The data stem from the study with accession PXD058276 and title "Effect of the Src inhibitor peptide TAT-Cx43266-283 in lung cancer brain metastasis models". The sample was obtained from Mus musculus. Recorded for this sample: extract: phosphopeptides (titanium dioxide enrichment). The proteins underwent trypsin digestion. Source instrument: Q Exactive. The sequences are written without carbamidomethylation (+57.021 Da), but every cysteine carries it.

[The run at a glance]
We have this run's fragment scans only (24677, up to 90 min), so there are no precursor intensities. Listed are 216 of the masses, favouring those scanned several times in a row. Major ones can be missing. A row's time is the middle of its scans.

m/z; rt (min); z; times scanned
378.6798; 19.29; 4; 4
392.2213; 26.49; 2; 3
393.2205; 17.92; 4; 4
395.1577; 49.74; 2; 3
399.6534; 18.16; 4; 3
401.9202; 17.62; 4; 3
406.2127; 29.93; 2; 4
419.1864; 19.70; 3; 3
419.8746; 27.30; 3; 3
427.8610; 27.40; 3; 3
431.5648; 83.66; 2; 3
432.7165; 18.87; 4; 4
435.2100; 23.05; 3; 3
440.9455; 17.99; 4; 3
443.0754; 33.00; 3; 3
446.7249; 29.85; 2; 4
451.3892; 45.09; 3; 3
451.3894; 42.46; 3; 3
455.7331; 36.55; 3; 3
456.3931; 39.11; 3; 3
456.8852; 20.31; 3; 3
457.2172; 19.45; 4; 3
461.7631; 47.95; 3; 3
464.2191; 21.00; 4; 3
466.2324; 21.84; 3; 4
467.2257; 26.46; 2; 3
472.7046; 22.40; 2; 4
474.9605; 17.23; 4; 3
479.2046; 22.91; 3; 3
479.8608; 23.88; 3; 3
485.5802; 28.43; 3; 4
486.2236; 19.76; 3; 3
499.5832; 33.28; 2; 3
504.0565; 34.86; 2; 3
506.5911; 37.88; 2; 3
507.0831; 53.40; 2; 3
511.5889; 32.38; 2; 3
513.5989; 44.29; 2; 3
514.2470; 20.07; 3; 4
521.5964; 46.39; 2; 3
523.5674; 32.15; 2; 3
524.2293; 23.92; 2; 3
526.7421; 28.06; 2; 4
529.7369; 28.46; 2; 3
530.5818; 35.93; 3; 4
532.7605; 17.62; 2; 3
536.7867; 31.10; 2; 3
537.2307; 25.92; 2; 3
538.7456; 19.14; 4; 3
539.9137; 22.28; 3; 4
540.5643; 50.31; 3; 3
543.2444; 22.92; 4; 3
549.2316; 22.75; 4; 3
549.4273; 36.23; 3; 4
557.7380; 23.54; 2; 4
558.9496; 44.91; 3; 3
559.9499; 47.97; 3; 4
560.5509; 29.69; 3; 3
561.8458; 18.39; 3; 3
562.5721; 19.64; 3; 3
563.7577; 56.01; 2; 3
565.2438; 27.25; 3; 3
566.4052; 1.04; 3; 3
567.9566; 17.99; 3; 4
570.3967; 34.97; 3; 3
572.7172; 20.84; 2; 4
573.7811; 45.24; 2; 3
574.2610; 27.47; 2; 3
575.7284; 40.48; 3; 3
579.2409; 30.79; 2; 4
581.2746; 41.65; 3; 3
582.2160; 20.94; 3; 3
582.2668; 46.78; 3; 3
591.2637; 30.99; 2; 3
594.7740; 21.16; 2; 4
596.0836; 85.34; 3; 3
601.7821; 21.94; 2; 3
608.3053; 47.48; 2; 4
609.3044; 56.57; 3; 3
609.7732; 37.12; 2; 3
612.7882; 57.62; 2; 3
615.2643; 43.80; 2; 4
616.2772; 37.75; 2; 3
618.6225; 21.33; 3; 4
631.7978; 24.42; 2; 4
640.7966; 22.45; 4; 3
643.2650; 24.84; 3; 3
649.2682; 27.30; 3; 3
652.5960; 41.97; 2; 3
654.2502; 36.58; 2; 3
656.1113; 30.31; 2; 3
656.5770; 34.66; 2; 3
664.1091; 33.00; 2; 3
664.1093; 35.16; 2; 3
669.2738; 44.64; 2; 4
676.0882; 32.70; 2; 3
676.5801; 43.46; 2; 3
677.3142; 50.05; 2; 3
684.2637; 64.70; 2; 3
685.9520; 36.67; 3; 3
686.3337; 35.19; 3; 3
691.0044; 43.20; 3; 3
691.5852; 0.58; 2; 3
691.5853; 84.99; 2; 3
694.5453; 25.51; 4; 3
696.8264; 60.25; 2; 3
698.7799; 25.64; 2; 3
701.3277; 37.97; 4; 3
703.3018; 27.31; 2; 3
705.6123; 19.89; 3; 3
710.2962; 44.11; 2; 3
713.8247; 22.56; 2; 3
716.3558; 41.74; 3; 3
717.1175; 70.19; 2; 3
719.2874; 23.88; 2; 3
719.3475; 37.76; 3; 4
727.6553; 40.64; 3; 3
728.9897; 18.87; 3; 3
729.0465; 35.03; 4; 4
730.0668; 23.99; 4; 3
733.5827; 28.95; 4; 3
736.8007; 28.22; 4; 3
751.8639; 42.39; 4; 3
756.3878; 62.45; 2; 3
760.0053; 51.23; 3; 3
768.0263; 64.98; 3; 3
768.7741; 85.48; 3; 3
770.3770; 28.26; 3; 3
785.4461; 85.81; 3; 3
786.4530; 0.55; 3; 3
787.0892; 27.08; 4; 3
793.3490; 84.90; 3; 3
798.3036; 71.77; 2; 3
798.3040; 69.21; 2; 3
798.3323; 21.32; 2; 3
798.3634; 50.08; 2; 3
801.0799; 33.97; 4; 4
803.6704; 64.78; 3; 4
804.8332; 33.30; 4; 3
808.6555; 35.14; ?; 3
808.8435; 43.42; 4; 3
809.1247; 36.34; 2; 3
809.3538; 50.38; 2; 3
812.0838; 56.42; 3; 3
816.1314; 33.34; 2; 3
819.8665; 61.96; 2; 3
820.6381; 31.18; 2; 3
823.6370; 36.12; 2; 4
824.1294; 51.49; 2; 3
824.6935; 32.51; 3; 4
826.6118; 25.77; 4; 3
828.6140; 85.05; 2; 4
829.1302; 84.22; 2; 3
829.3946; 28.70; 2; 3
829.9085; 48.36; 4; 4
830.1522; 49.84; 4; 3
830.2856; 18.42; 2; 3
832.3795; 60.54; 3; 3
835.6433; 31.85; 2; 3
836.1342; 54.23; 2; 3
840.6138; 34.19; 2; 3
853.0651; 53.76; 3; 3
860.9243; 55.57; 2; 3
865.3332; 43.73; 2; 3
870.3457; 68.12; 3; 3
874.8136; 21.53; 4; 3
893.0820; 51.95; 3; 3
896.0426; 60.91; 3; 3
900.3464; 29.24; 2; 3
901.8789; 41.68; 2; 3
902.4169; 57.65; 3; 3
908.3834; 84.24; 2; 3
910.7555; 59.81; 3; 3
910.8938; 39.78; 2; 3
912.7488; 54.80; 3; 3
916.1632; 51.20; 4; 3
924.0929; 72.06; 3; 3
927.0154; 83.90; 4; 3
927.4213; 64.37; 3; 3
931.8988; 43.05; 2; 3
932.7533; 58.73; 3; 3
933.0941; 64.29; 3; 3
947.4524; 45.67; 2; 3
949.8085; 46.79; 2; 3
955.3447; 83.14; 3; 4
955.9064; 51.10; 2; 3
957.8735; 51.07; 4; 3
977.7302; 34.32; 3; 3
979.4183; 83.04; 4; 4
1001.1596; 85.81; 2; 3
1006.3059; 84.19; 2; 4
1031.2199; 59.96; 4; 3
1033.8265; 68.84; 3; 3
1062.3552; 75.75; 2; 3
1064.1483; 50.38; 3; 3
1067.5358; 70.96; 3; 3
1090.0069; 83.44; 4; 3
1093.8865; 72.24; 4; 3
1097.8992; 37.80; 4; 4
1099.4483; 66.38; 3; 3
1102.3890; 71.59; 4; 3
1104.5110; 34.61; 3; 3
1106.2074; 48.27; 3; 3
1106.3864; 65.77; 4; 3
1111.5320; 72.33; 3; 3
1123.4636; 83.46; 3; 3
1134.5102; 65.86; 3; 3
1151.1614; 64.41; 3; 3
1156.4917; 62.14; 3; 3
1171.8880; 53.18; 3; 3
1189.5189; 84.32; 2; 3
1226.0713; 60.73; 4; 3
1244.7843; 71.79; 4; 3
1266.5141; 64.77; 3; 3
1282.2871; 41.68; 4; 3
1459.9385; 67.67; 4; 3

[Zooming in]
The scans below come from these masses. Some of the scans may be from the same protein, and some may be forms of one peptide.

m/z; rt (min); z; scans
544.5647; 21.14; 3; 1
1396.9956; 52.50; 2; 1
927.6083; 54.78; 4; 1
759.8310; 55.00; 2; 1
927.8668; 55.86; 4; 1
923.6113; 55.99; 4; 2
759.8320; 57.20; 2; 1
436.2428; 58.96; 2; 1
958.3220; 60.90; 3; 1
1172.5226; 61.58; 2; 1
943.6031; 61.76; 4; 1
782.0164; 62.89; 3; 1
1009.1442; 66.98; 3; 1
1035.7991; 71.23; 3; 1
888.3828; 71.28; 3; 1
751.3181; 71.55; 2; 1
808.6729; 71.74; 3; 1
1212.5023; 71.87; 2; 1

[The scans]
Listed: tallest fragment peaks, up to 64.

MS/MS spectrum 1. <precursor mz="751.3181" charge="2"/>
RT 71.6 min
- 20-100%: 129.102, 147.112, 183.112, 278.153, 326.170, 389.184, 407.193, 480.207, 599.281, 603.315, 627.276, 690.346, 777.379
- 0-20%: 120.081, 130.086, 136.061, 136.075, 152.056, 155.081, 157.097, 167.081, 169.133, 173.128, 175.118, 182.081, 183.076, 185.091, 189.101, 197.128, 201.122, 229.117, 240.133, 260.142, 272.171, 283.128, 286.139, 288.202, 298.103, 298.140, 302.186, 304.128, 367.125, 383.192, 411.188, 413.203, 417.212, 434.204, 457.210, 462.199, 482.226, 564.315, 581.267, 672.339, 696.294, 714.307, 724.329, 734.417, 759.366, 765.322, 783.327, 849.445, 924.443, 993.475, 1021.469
Candidate sequences: {"[Gln->pyro-Glu]-QADLS[Phospho]FSSPVEMK": 0.99}
Protein: Heterogeneous nuclear ribonucleoproteins C1/C2 (Hnrnpc, Q9Z204)
Matched peaks: y(7) 777.379; y(5) 603.315; y(2) 278.153; y(6) 690.346; y(3)-H2O 389.184; y(1) 147.112; y(1)-H2O 129.102; internal-PVE 326.170; b(5)-H3PO4 480.207; y(3) 407.193; b(6)-H3PO4 627.276; y(9)-H3PO4 993.475; y(1)-NH3 130.086; immonium F 120.081; b(3) 298.103; y(8) 924.443; b(2) 183.076; internal-PV 197.128; a(4) 383.192; internal-DL-CO 201.122; internal-PVEM 457.210; internal-PV-CO 169.133; internal-SP 185.091; b(7)-H3PO4 714.307; y(6)-H2O 672.339; internal-DL 229.117; b(4) 411.188; a(2) 155.081; internal-SPVE 413.203; internal-SP-H2O 167.081; y(7)-H2O 759.366; y(2)-H2O 260.142; internal-SP-CO 157.097

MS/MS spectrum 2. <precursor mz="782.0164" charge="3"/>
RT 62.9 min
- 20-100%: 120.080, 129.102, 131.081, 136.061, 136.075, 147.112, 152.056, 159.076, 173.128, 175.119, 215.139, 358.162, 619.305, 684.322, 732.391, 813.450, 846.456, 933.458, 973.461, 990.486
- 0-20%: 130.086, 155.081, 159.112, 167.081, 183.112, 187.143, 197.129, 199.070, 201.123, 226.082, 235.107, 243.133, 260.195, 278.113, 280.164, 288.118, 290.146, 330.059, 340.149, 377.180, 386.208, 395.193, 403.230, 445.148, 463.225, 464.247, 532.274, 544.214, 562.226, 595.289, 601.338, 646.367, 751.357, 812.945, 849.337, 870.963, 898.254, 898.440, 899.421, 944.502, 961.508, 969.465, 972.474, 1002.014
Candidate sequences: {"SAEPS[Phospho]PTVMSSSLGSNLSELDR": 0.85, "SAEPSPT[Phospho]VMSSSLGSNLSELDR": 0.05}
Too few site-determining ions to place the modification firmly.
Protein: Paxillin (Pxn, Q8VI36)
Matched peaks for the leading candidate: y(9) 990.486; y(5) 619.305; y(1) 175.119; b(2) 159.076; y(8) 933.458; y(6) 732.391; a(2) 131.081; y(9)-NH3 973.461; internal-TV-CO 173.128; internal-ELD 358.162; internal-EL-CO 215.139; internal-EL 243.133; y(4) 532.274; y(2) 290.146; internal-TV 201.123; y(9)-H2O 972.474; b(8)-H3PO4 751.357; b(3) 288.118; b(8) 849.337; y(3) 403.230; internal-PS[Phospho]PTV 562.226; internal-TV-H2O 183.112; internal-ELD-H2O 340.149; y(3)-NH3 386.208

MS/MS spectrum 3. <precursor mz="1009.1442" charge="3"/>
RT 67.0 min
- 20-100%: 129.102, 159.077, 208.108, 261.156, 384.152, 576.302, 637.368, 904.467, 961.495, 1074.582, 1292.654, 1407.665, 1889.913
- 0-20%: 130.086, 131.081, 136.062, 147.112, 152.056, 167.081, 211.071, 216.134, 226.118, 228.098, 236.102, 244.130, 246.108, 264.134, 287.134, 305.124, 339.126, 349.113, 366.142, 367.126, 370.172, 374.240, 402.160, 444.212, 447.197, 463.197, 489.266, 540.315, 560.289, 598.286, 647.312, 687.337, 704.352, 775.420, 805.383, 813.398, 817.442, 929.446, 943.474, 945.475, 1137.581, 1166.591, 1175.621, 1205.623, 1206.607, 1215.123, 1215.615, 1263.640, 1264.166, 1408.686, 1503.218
Candidate sequences: {"TGSSS[Phospho]PPGGLSKPGSQLDSMLGSLQSDLNK": 0.80, "TGSS[Phospho]SPPGGLSKPGSQLDSMLGSLQSDLNK": 0.10}
Too few site-determining ions to place the modification firmly.
Protein: Paxillin (Pxn, Q8VI36)
Matched peaks for the leading candidate: y(9) 961.495; y(10) 1074.582; y(5) 576.302; y(1)-H2O 129.102; b(2) 159.077; y(12) 1292.654; y(13) 1407.665; y(8) 904.467; y(18) 1889.913; y(2) 261.156; y(24)++ isotope 1215.615; y(3) 374.240; y(4) 489.266; internal-PGSQLD 598.286; y(7) 817.442; y(24)-NH3++ 1206.607; y(6)-NH3 687.337; b(3) 246.108; y(6) 704.352; y(25)++ 1263.640; y(1) 147.112; internal-PGGLSK 540.315; y(24)++ 1215.123; y(11) 1205.623; y(18)++ 945.475; y(9)-H2O 943.474; internal-PGSQ 370.172; b(3)-H2O 228.098; internal-SQLD 444.212; y(2)++ 131.081; b(5)-H3PO4 402.160; y(23)++ 1166.591; y(2)-NH3 244.130; internal-SK 216.134; y(1)-NH3 130.086

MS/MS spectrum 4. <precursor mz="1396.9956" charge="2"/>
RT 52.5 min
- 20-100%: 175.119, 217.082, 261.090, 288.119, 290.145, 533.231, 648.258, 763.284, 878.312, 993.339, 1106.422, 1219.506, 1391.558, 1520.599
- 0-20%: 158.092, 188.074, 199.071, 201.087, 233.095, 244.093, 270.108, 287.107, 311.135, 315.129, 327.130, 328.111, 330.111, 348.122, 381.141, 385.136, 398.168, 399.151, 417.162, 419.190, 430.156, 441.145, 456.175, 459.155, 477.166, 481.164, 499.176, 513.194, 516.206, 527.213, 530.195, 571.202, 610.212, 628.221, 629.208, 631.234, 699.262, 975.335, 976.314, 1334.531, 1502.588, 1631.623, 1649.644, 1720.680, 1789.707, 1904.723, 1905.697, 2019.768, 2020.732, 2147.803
Candidate sequences: {"MESEAGADDS[Phospho]AEEGDLLDDDDNEDR": 0.99}
Protein: Heterogeneous nuclear ribonucleoproteins C1/C2 (Hnrnpc, Q9Z204)
Matched peaks: y(8) 993.339; y(7) 878.312; y(4) 533.231; y(9) 1106.422; y(6) 763.284; y(5) 648.258; y(12) 1391.558; y(1) 175.119; y(10) 1219.506; y(13) 1520.599; b(2) 261.090; y(2) 290.145; internal-SEA 288.119; internal-ES 217.082; y(11) 1334.531; y(14) 1649.644; a(2) 233.095; y(13)-H2O 1502.588; y(17)-H3PO4 1904.723; internal-ES-H2O 199.071; internal-SEA-H2O 270.108; b(3) 348.122; y(3) 419.190; b(3)-H2O 330.111; y(14)-H2O 1631.623; y(16)-H3PO4 1789.707; y(18)-H3PO4 2019.768; b(4)-H2O 459.155; y(20)-H3PO4 2147.803; b(10)-H3PO4 975.335; internal-EA 201.087; y(8)-NH3 976.314; y(15) 1720.680; y(4)-NH3 516.206; internal-AGAD 315.129; y(5)-NH3 631.234; b(4) 477.166; internal-NE 244.093; b(5)-H2O 530.195; internal-ESEA 417.162; y(1)-NH3 158.092

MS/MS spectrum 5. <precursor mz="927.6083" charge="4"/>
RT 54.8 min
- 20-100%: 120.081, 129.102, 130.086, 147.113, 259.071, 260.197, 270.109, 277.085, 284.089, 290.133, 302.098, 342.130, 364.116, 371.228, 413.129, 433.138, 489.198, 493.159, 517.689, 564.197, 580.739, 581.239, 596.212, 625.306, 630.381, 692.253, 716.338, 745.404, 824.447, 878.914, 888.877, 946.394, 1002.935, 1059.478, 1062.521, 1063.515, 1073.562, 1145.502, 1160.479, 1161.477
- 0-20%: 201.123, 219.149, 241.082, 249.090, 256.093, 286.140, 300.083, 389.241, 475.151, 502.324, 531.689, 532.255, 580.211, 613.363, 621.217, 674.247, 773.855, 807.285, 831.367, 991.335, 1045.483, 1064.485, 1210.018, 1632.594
Candidate sequences: {"M[Oxidation]ESEAGADDS[Phospho]AEEGDLLDDDDNEDRGDDQLELK": 0.99}
Protein: Heterogeneous nuclear ribonucleoproteins C1/C2 (Hnrnpc, Q9Z204)
Matched peaks: y(16)++ 946.394; y(17)++ 1002.935; y(2) 260.197; b(2) 277.085; y(1) 147.113; y(1)-H2O 129.102; y(20)++ 1145.502; y(5) 630.381; y(15)++ 888.877; b(5) 564.197; y(18)++ 1059.478; b(4) 493.159; b(7) 692.253; y(3)-H2O 371.228; b(2)-H2O 259.071; y(6) 745.404; y(1)-NH3 130.086; internal-ADD 302.098; y(9) 1073.562; y(12)++ 716.338; b(3) 364.116; internal-GDL 286.140; b(4)-H2O 475.151; y(13)++ 773.855; b(8) 807.285; y(14)++ 831.367; a(2) 249.090; b(7)-H2O 674.247; b(10)-H3PO4 991.335; y(3) 389.241; y(5)-NH3 613.363; b(6) 621.217; y(4) 502.324; y(21)++ 1210.018

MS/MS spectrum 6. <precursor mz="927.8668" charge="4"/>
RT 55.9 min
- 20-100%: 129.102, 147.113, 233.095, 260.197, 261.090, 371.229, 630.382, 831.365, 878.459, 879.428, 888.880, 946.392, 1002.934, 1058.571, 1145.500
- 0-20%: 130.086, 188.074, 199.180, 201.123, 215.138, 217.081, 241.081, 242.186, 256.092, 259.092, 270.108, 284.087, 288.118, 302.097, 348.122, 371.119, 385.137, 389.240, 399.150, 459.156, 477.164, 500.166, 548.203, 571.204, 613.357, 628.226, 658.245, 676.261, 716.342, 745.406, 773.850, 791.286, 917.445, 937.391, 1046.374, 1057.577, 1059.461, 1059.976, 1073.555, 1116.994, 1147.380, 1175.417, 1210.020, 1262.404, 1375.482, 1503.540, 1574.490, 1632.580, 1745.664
Candidate sequences: {"M[Oxidation]ES[Phospho]EAGADDSAEEGDLLDDDDNEDRGDDQLELK with an M+1 precursor": 0.65, "M[Oxidation]ESEAGADDS[Phospho]AEEGDLLDDDDNEDRGDDQLELK with an M+1 precursor": 0.25}
Too few site-determining ions to place the modification firmly.
Protein: Heterogeneous nuclear ribonucleoproteins C1/C2 (Hnrnpc, Q9Z204)
Matched peaks for the leading candidate: y(16)++ 946.392; y(17)++ 1002.934; y(2) 260.197; y(15)++ 888.880; y(1) 147.113; y(20)++ 1145.500; y(5) 630.382; y(14)++ 831.365; y(1)-H2O 129.102; y(3)-H2O 371.229; y(12)++ 716.342; internal-ADD 302.097; y(21)++ 1210.020; y(6) 745.406; y(1)-NH3 130.086; y(9) 1073.555; y(13)++ 773.850; y(3) 389.240; internal-SAE 288.118; internal-SAE-H2O 270.108; internal-EE-H2O 241.081; y(19)++ 1116.994; y(5)-NH3 613.357; y(2)-H2O 242.186; y(16)-H2O++ 937.391; internal-EE 259.092; y(8) 917.445

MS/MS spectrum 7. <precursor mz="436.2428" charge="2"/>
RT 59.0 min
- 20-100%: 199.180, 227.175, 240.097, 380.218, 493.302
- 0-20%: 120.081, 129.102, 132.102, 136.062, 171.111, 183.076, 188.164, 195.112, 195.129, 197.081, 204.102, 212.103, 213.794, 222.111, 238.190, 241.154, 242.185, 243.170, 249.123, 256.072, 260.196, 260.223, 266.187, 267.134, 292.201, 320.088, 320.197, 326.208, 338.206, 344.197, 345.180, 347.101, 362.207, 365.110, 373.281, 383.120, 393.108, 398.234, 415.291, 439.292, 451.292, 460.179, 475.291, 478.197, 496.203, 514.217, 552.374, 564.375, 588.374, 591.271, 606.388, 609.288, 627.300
Candidate sequences: not identified

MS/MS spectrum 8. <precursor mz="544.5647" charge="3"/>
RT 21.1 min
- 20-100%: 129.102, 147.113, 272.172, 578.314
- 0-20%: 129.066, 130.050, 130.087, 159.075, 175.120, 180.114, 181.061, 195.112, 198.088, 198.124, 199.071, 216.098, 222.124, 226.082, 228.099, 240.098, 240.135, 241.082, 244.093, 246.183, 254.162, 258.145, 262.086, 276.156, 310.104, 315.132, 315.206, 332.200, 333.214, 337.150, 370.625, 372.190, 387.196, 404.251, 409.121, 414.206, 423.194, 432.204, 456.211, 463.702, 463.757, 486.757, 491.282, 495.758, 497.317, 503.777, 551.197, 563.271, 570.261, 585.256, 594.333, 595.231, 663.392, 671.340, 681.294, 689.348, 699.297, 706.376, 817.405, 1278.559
Candidate sequences: {"NEKS[Phospho]EEEQSSASVK": 0.99}
Protein: Heterogeneous nuclear ribonucleoproteins C1/C2 (Hnrnpc, Q9Z204)
Matched peaks: y(1)-H2O 129.102; y(6) 578.314; y(1) 147.113; y(5) 491.282; y(1)-NH3 130.087; y(7)-NH3 689.348; y(7) 706.376; y(3) 333.214; y(4) 404.251; a(2) 216.098; internal-ASV-H2O 240.135; internal-ASV 258.145; y(2) 246.183; b(6)-H3PO4 699.297; b(2) 244.093; b(5)-H3PO4 570.261; b(2)-H2O 226.082; b(3) 372.190; y(8)-H2O 817.405; y(3)-H2O 315.206

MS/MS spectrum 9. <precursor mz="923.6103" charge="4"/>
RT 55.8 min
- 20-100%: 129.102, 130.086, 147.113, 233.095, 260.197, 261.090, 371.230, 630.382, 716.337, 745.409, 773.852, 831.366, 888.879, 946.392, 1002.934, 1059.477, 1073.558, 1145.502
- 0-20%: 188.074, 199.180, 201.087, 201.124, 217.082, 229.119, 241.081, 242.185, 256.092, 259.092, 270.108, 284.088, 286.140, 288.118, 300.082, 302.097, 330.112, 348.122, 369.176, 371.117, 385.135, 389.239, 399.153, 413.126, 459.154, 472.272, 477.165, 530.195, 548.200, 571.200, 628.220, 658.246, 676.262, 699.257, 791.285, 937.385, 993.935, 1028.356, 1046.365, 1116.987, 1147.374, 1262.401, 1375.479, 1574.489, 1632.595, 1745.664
Compared with scan 5, this peptide measures about 15.99 Da lighter. The peaks in common include scan 5's y(12)++, y(13)++, y(14)++, y(15)++, y(16)++, y(17)++, y(18)++ and y(20)++. Shifted by that mass: scan 5's b(2) to 261.090, b(3) to 348.122, b(4) to 477.165, b(5) to 548.200, b(7) to 676.262.
Candidate sequences: {"MESEAGADDS[Phospho]AEEGDLLDDDDNEDRGDDQLELK": 0.99}
Protein: Heterogeneous nuclear ribonucleoproteins C1/C2 (Hnrnpc, Q9Z204)
Matched peaks: y(16)++ 946.392; y(17)++ 1002.934; y(2) 260.197; b(2) 261.090; y(1)-H2O 129.102; y(15)++ 888.879; y(1) 147.113; a(2) 233.095; y(5) 630.382; y(20)++ 1145.502; y(12)++ 716.337; y(3)-H2O 371.230; y(18)++ 1059.477; y(6) 745.409; y(1)-NH3 130.086; y(14)++ 831.366; y(13)++ 773.852; y(9) 1073.558; internal-SEA 288.118; b(3) 348.122; internal-SEA-H2O 270.108; internal-EA 201.087; internal-ADD 302.097; y(3) 389.239; internal-EE-H2O 241.081; internal-DL-CO 201.124; internal-GDL 286.140; b(4)-H2O 459.154; internal-ES 217.082; b(7) 676.262; internal-EE 259.092; b(7)-H2O 658.246; b(4) 477.165; y(19)++ 1116.987; y(2)-H2O 242.185; b(5) 548.200; b(8) 791.285; b(11)-H3PO4 1046.365; b(15) 1574.489; internal-DL 229.119; b(3)-H2O 330.112; y(16)-H2O++ 937.385; b(5)-H2O 530.195; y(17)-H2O++ 993.935

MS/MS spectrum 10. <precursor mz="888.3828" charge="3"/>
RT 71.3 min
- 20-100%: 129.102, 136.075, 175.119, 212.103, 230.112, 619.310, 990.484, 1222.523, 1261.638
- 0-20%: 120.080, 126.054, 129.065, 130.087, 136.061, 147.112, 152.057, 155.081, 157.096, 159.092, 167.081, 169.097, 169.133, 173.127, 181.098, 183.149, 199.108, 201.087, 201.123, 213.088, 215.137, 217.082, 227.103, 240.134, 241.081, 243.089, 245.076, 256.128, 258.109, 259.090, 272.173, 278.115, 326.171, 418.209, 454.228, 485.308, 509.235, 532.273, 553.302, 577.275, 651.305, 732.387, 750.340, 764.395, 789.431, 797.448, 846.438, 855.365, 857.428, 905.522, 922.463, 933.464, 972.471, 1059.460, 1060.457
Candidate sequences: {"[Gln->pyro-Glu]-QKS[Phospho]AEPS[Phospho]PTVMSSSLGSNLSELDR": 0.35, "[Gln->pyro-Glu]-QKSAEPS[Phospho]PTVMS[Phospho]SSLGSNLSELDR": 0.10, "[Gln->pyro-Glu]-QKSAEPS[Phospho]PTVMSS[Phospho]SLGSNLSELDR": 0.05, "[Gln->pyro-Glu]-QKS[Phospho]AEPSPTVMS[Phospho]SSLGSNLSELDR": 0.05}
Too few site-determining ions to place the modification firmly.
Protein: Paxillin (Pxn, Q8VI36), if the peptide is right
Matched peaks for the leading candidate: y(9) 990.484; y(1) 175.119; y(5) 619.310; b(5)-H3PO4 509.235; y(9)-H2O 972.471; y(8) 933.464; y(7) 846.438; b(3)-H3PO4++ 155.081; b(2) 240.134; y(4) 532.273; y(6) 732.387

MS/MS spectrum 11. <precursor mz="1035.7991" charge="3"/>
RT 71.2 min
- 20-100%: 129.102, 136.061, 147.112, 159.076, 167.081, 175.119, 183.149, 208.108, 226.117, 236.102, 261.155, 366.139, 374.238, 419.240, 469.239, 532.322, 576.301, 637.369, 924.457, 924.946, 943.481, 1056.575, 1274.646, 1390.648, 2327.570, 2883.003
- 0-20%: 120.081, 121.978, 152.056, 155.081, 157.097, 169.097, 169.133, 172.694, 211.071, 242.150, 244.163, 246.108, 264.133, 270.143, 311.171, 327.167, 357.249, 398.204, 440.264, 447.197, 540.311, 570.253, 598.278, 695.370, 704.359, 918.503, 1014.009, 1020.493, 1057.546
Candidate sequences: {"TGSSS[Phospho]PPGGLSKPGSQLDSMLGS[Phospho]LQSDLNK": 0.50, "TGSSSPPGGLSKPGS[Phospho]QLDSMLGS[Phospho]LQSDLNK": 0.10, "TGSSSPPGGLS[Phospho]KPGSQLDSMLGS[Phospho]LQSDLNK": 0.10, "TGSS[Phospho]SPPGGLSKPGSQLDSMLGS[Phospho]LQSDLNK": 0.10}
Too few site-determining ions to place the modification firmly.
Protein: Paxillin (Pxn, Q8VI36)
Matched peaks for the leading candidate: y(1)-H2O 129.102; y(9)-H3PO4 943.481; y(2) 261.155; b(2) 159.076; y(5) 576.301; y(1) 147.112; y(10)-H3PO4 1056.575; y(12)-H3PO4 1274.646; y(3) 374.238; y(6) 704.359; internal-PGSQLD 598.278; b(3) 246.108; internal-PGGLSK 540.311

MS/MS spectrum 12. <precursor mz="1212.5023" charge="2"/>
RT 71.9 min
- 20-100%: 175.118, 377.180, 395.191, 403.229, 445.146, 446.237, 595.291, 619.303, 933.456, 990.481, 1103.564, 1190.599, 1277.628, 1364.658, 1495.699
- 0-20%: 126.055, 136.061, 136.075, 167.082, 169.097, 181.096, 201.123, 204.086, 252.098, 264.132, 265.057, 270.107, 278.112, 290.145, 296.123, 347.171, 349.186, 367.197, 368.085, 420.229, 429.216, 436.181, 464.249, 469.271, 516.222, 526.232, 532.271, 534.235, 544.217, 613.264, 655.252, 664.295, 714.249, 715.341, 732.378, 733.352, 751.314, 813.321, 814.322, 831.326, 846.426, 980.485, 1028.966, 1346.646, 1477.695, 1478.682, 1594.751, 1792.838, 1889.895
Relative to scan 2, this peptide measures about 79.96 Da heavier. The peaks in common include scan 2's y(1), y(2), y(3), y(4), y(5), y(6), y(8) and y(9). Shifted by that mass: scan 2's b(3) to 368.085.
Candidate sequences: {"S[Phospho]AEPS[Phospho]PTVMSSSLGSNLSELDR": 0.90, "S[Phospho]AEPSPT[Phospho]VMSSSLGSNLSELDR": 0.05}
Too few site-determining ions to place the modification firmly.
Protein: Paxillin (Pxn, Q8VI36)
Matched peaks for the leading candidate: y(14) 1495.699; y(9) 990.481; y(13) 1364.658; y(1) 175.118; y(12) 1277.628; y(11) 1190.599; y(5) 619.303; y(10) 1103.564; y(3) 403.229; y(8) 933.456; internal-PS[Phospho] 265.057; y(6) 732.378; b(3)-H3PO4 270.107; y(4) 532.271; y(2) 290.145; y(7) 846.426; y(14)-NH3 1478.682; b(3) 368.085; y(14)-H2O 1477.695; b(8)-H3PO4 831.326; y(13)-H2O 1346.646; y(19)++ 1028.966; internal-TV 201.123; internal-PTVM 429.216

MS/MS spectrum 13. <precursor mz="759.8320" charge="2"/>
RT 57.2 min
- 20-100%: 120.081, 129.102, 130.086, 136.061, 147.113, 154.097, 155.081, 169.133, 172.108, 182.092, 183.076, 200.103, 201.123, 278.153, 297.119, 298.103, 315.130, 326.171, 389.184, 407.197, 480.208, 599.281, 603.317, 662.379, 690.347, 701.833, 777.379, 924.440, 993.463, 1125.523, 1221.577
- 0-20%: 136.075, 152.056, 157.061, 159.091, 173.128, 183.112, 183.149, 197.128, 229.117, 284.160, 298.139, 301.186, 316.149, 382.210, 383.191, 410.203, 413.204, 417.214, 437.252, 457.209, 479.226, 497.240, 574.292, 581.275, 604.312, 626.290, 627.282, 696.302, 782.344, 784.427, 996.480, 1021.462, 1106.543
Compared with scan 1, the neutral mass is about 17.03 Da heavier. Recurring here: scan 1's y(1), y(2), y(3), y(5), y(6), y(7) and y(8). Shifted by that mass: scan 1's b(2) to 200.103, b(3) to 315.130.
Candidate sequences: {"QADLS[Phospho]FSSPVEMK": 0.99}
Protein: Heterogeneous nuclear ribonucleoproteins C1/C2 (Hnrnpc, Q9Z204)
Matched peaks: y(5) 603.317; y(2) 278.153; y(7) 777.379; y(1) 147.113; y(1)-H2O 129.102; y(3)-H2O 389.184; internal-PVE 326.171; y(6) 690.347; b(3)-H2O 297.119; y(1)-NH3 130.086; a(2) 172.108; y(9)-H3PO4 993.463; b(3) 315.130; b(2) 200.103; y(3) 407.197; internal-PV-CO 169.133; b(3)-NH3 298.103; immonium F 120.081; y(11)-H3PO4 1221.577; internal-DL-CO 201.123; b(2)-NH3 183.076; b(2)-H2O 182.092; y(8) 924.440; y(10)-H3PO4 1106.543; internal-SPVE 413.204; internal-PV 197.128; internal-PVEM 457.209; b(4)-H2O 410.203; b(5)-H3PO4 497.240; internal-DL 229.117; internal-SPV 284.160

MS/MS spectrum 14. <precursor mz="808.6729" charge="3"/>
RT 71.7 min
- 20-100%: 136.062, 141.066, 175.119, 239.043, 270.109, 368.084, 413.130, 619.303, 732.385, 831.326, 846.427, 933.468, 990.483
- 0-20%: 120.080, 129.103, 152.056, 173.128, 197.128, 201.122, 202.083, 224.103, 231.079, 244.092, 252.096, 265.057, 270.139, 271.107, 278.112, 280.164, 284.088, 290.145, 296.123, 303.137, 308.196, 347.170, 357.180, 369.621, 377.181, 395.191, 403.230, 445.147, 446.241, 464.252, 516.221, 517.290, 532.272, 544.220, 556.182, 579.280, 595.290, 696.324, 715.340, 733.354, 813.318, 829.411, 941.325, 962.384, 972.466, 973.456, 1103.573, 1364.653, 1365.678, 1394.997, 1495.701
Same neutral mass as scan 12, at another charge and at about the same time. Shared peaks include that scan's y(5), y(6), y(7), y(8), y(9), y(10), y(13) and y(14).
Candidate sequences: {"S[Phospho]AEPS[Phospho]PTVMSSSLGSNLSELDR": 0.85, "S[Phospho]AEPSPT[Phospho]VMSSSLGSNLSELDR": 0.15}
Too few site-determining ions to place the modification firmly.
Protein: Paxillin (Pxn, Q8VI36)
Matched peaks for the leading candidate: y(9) 990.483; y(5) 619.303; b(3)-H3PO4 270.109; y(1) 175.119; b(3) 368.084; y(6) 732.385; y(8) 933.468; y(7) 846.427; b(2)-H3PO4 141.066; b(2) 239.043; b(8)-H3PO4 831.326; y(3) 403.230; y(4) 532.272; y(9)-H2O 972.466; y(9)-NH3 973.456; y(2) 290.145; y(14) 1495.701; y(13) 1364.653; y(10) 1103.573; internal-TV-CO 173.128; internal-SN 202.083; internal-PS[Phospho] 265.057; internal-TV 201.122; y(7)-NH3 829.411

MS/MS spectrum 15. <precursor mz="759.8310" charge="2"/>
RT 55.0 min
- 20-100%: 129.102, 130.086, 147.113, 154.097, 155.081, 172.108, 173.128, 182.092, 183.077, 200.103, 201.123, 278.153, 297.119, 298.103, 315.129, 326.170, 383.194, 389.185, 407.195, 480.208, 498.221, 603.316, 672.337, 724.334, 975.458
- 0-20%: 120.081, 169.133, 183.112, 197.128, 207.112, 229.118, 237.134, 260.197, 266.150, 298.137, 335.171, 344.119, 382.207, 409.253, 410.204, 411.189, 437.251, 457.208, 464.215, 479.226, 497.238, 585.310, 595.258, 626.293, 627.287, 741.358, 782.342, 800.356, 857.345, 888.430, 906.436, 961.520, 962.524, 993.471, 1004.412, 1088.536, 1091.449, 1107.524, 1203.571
The same precursor as scan 13, but 2 min earlier. A modification may sit on another residue here, which would move the fragments between the two sites. Shared peaks include scan 13's b(2), b(3), y(1), y(2), y(3) and y(5).
Candidate sequences: {"QADLSFSS[Phospho]PVEMK": 0.95}
Protein: Heterogeneous nuclear ribonucleoproteins C1/C2 (Hnrnpc, Q9Z204)
Matched peaks: y(5) 603.316; b(3)-H2O 297.119; y(1) 147.113; y(3)-H2O 389.185; y(2) 278.153; b(3) 315.129; a(2) 172.108; y(1)-H2O 129.102; b(2) 200.103; internal-LS-CO 173.128; b(2)-NH3 183.077; b(3)-NH3 298.103; y(1)-NH3 130.086; internal-LS 201.123; y(6)-H3PO4 672.337; internal-PVE 326.170; y(3) 407.195; b(2)-H2O 182.092; b(5)-NH3 498.221; b(4)-H2O 410.204; y(9)-H3PO4 993.471; b(4)-NH3 411.189; internal-PVEM 457.208; y(9) 1091.449; internal-LS-H2O 183.112; immonium F 120.081; internal-PV 197.128; internal-PV-CO 169.133; internal-DL 229.118; b(5)-H2O 497.238; y(8)-H3PO4 906.436; y(5)-H2O 585.310; y(8) 1004.412; y(7) 857.345

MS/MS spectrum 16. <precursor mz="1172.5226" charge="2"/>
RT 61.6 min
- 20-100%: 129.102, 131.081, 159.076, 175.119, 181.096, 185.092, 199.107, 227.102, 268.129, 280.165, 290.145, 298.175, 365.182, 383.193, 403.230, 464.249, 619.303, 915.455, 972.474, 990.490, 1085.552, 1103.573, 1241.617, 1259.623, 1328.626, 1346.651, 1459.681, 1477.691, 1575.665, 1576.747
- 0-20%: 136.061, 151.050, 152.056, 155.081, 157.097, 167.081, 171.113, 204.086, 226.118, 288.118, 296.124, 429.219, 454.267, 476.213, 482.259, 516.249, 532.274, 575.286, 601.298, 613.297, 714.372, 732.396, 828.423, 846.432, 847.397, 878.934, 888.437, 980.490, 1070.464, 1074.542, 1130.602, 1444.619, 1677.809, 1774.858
The same neutral mass as scan 2, in a different charge state. A modification may sit on another residue here, which would move the fragments between the two sites. Shared peaks include scan 2's b(2), b(3), y(1), y(2), y(3), y(4), y(5) and y(6).
Candidate sequences: {"SAEPSPTVMSSSLGS[Phospho]NLSELDR": 0.70, "SAEPSPTVMSSS[Phospho]LGSNLSELDR": 0.20, "SAEPSPTVMSS[Phospho]SLGSNLSELDR": 0.05}
Too few site-determining ions to place the modification firmly.
Protein: Paxillin (Pxn, Q8VI36)
Matched peaks for the leading candidate: y(14)-H3PO4 1477.691; y(1) 175.119; y(13)-H3PO4 1346.651; y(9)-H3PO4 972.474; b(2) 159.076; y(12)-H3PO4 1259.623; internal-PTV-H2O 280.165; internal-PT-H2O 181.096; internal-PTV 298.175; internal-PS 185.092; internal-EP 227.102; y(3) 403.230; internal-PSPT 383.193; a(2) 131.081; internal-PT 199.107; y(5) 619.303; y(10)-H3PO4 1085.552; y(15)-H3PO4 1576.747; y(14) 1575.665; y(2) 290.145; y(8)-H3PO4 915.455; y(5)-H2O 601.298; y(13) 1444.619; b(3) 288.118; y(4) 532.274; y(17)-H3PO4 1774.858; y(7) 846.432; internal-PS-H2O 167.081; internal-PTVM 429.219; y(6)-H2O 714.372; internal-PS-CO 157.097; y(7)-H2O 828.423; internal-LG 171.113; internal-PSPTVM 613.297; internal-PTVMS 516.249; internal-PSPTV 482.259; y(6) 732.396; y(9) 1070.464; y(16)-H3PO4 1677.809

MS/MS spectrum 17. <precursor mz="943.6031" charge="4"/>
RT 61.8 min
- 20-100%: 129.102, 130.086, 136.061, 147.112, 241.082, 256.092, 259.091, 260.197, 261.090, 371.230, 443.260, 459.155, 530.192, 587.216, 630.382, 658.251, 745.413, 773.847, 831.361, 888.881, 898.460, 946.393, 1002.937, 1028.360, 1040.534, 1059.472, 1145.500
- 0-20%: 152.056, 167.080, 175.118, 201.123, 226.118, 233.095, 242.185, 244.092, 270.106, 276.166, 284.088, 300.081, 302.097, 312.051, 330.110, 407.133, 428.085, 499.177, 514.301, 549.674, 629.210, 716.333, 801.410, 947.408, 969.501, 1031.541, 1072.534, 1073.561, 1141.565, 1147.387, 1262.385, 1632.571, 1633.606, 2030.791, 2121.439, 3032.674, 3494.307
Against scan 9, the neutral mass is about 79.97 Da heavier. The peaks in common include scan 9's y(12)++, y(13)++, y(14)++, y(15)++, y(16)++, y(17)++, y(18)++ and y(20)++. Shifted by that mass: that scan's b(3) to 428.085.
Candidate sequences: {"MES[Phospho]EAGADDS[Phospho]AEEGDLLDDDDNEDRGDDQLELK": 0.99}
Protein: Heterogeneous nuclear ribonucleoproteins C1/C2 (Hnrnpc, Q9Z204)
Matched peaks: y(16)++ 946.393; y(2) 260.197; y(1) 147.112; y(17)++ 1002.937; b(7)-H3PO4 658.251; y(1)-H2O 129.102; y(1)-NH3 130.086; y(15)++ 888.881; b(2) 261.090; y(18)++ 1059.472; y(20)++ 1145.500; b(5)-H3PO4 530.192; b(6)-H3PO4 587.216; b(4)-H3PO4 459.155; y(6) 745.413; y(3)-H2O 371.230; y(14)++ 831.361; y(5) 630.382; y(13)++ 773.847; internal-EE 259.091; internal-EE-H2O 241.082; b(3)-H3PO4 330.110; internal-ADD 302.097; y(12)++ 716.333; internal-NE 244.092; y(9) 1073.561; a(2) 233.095; y(31)-NH3 3494.307; y(2)-H2O 242.185; b(3) 428.085

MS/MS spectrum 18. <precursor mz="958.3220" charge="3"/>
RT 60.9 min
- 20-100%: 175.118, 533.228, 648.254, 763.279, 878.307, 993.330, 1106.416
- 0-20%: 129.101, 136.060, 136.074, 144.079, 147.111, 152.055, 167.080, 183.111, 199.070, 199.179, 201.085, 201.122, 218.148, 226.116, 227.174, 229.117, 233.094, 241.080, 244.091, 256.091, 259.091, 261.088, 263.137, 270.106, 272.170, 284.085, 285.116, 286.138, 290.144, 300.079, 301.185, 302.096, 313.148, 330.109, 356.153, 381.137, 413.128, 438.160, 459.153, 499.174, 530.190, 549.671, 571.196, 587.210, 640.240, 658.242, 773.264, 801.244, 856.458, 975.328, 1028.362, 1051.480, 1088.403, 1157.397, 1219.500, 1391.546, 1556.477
Relative to scan 4, this peptide measures about 79.97 Da heavier. Shared peaks include scan 4's y(4), y(5), y(6), y(7), y(8), y(9), y(10) and y(12).
Candidate sequences: {"MES[Phospho]EAGADDS[Phospho]AEEGDLLDDDDNEDR": 0.99}
Protein: Heterogeneous nuclear ribonucleoproteins C1/C2 (Hnrnpc, Q9Z204)
Matched peaks: y(8) 993.330; y(9) 1106.416; y(7) 878.307; y(1) 175.118; y(4) 533.228; y(6) 763.279; y(5) 648.254; b(7)-H3PO4 658.242; b(2) 261.088; b(5)-H3PO4 530.190; y(2) 290.144; b(4)-H3PO4 459.153; internal-DL-CO 201.122; y(12) 1391.546; y(8)-H2O 975.328; b(6)-H3PO4 587.210; y(10) 1219.500; internal-ADD 302.096; internal-GDL 286.138; internal-LL-CO 199.179; internal-EE-H2O 241.080; internal-EA 201.085; internal-NE 244.091; y(9)-H2O 1088.403; internal-DL 229.117; a(2) 233.094; b(3)-H3PO4 330.109; internal-EE 259.091; internal-LL 227.174

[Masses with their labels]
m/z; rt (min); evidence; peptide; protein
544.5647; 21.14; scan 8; NEKS[Phospho]EEEQSSASVK; Hnrnpc
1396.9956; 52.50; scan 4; MESEAGADDS[Phospho]AEEGDLLDDDDNEDR; Hnrnpc
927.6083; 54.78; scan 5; M[Oxidation]ESEAGADDS[Phospho]AEEGDLLDDDDNEDRGDDQLELK; Hnrnpc
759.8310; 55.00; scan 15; QADLSFSS[Phospho]PVEMK; Hnrnpc
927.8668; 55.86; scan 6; M[Oxidation]ES[Phospho]EAGADDSAEEGDLLDDDDNEDRGDDQLELK with an M+1 precursor (site uncertain); Hnrnpc
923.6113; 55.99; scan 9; MESEAGADDS[Phospho]AEEGDLLDDDDNEDRGDDQLELK; Hnrnpc
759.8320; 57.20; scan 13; QADLS[Phospho]FSSPVEMK; Hnrnpc
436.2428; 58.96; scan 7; no label; -
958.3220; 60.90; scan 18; MES[Phospho]EAGADDS[Phospho]AEEGDLLDDDDNEDR; Hnrnpc
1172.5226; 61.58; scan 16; SAEPSPTVMSSSLGS[Phospho]NLSELDR (site uncertain); Pxn
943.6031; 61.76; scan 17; MES[Phospho]EAGADDS[Phospho]AEEGDLLDDDDNEDRGDDQLELK; Hnrnpc
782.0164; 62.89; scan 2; SAEPS[Phospho]PTVMSSSLGSNLSELDR (site uncertain); Pxn
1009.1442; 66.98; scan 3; TGSSS[Phospho]PPGGLSKPGSQLDSMLGSLQSDLNK (site uncertain); Pxn
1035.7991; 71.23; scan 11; TGSSS[Phospho]PPGGLSKPGSQLDSMLGS[Phospho]LQSDLNK (site uncertain); Pxn
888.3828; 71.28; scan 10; [Gln->pyro-Glu]-QKS[Phospho]AEPS[Phospho]PTVMSSSLGSNLSELDR (only a guess); Pxn, if the peptide is right
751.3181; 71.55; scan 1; [Gln->pyro-Glu]-QADLS[Phospho]FSSPVEMK; Hnrnpc
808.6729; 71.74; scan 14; S[Phospho]AEPS[Phospho]PTVMSSSLGSNLSELDR (site uncertain); Pxn
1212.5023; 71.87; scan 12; S[Phospho]AEPS[Phospho]PTVMSSSLGSNLSELDR (site uncertain); Pxn

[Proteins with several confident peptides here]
- Scans 1, 4, 5, 6, 8, 9, 13, 15, 17 and 18: 4 peptides of Heterogeneous nuclear ribonucleoproteins C1/C2 (Hnrnpc, Q9Z204). These scans cover residues 225-251 and 259-291 of its 313 residues.
- Scans 2, 3, 11, 12, 14 and 16: 2 peptides of Paxillin (Pxn, Q8VI36). These scans cover residues 126-147 and 318-347 of its 591 residues. Scan 10 may belong here too.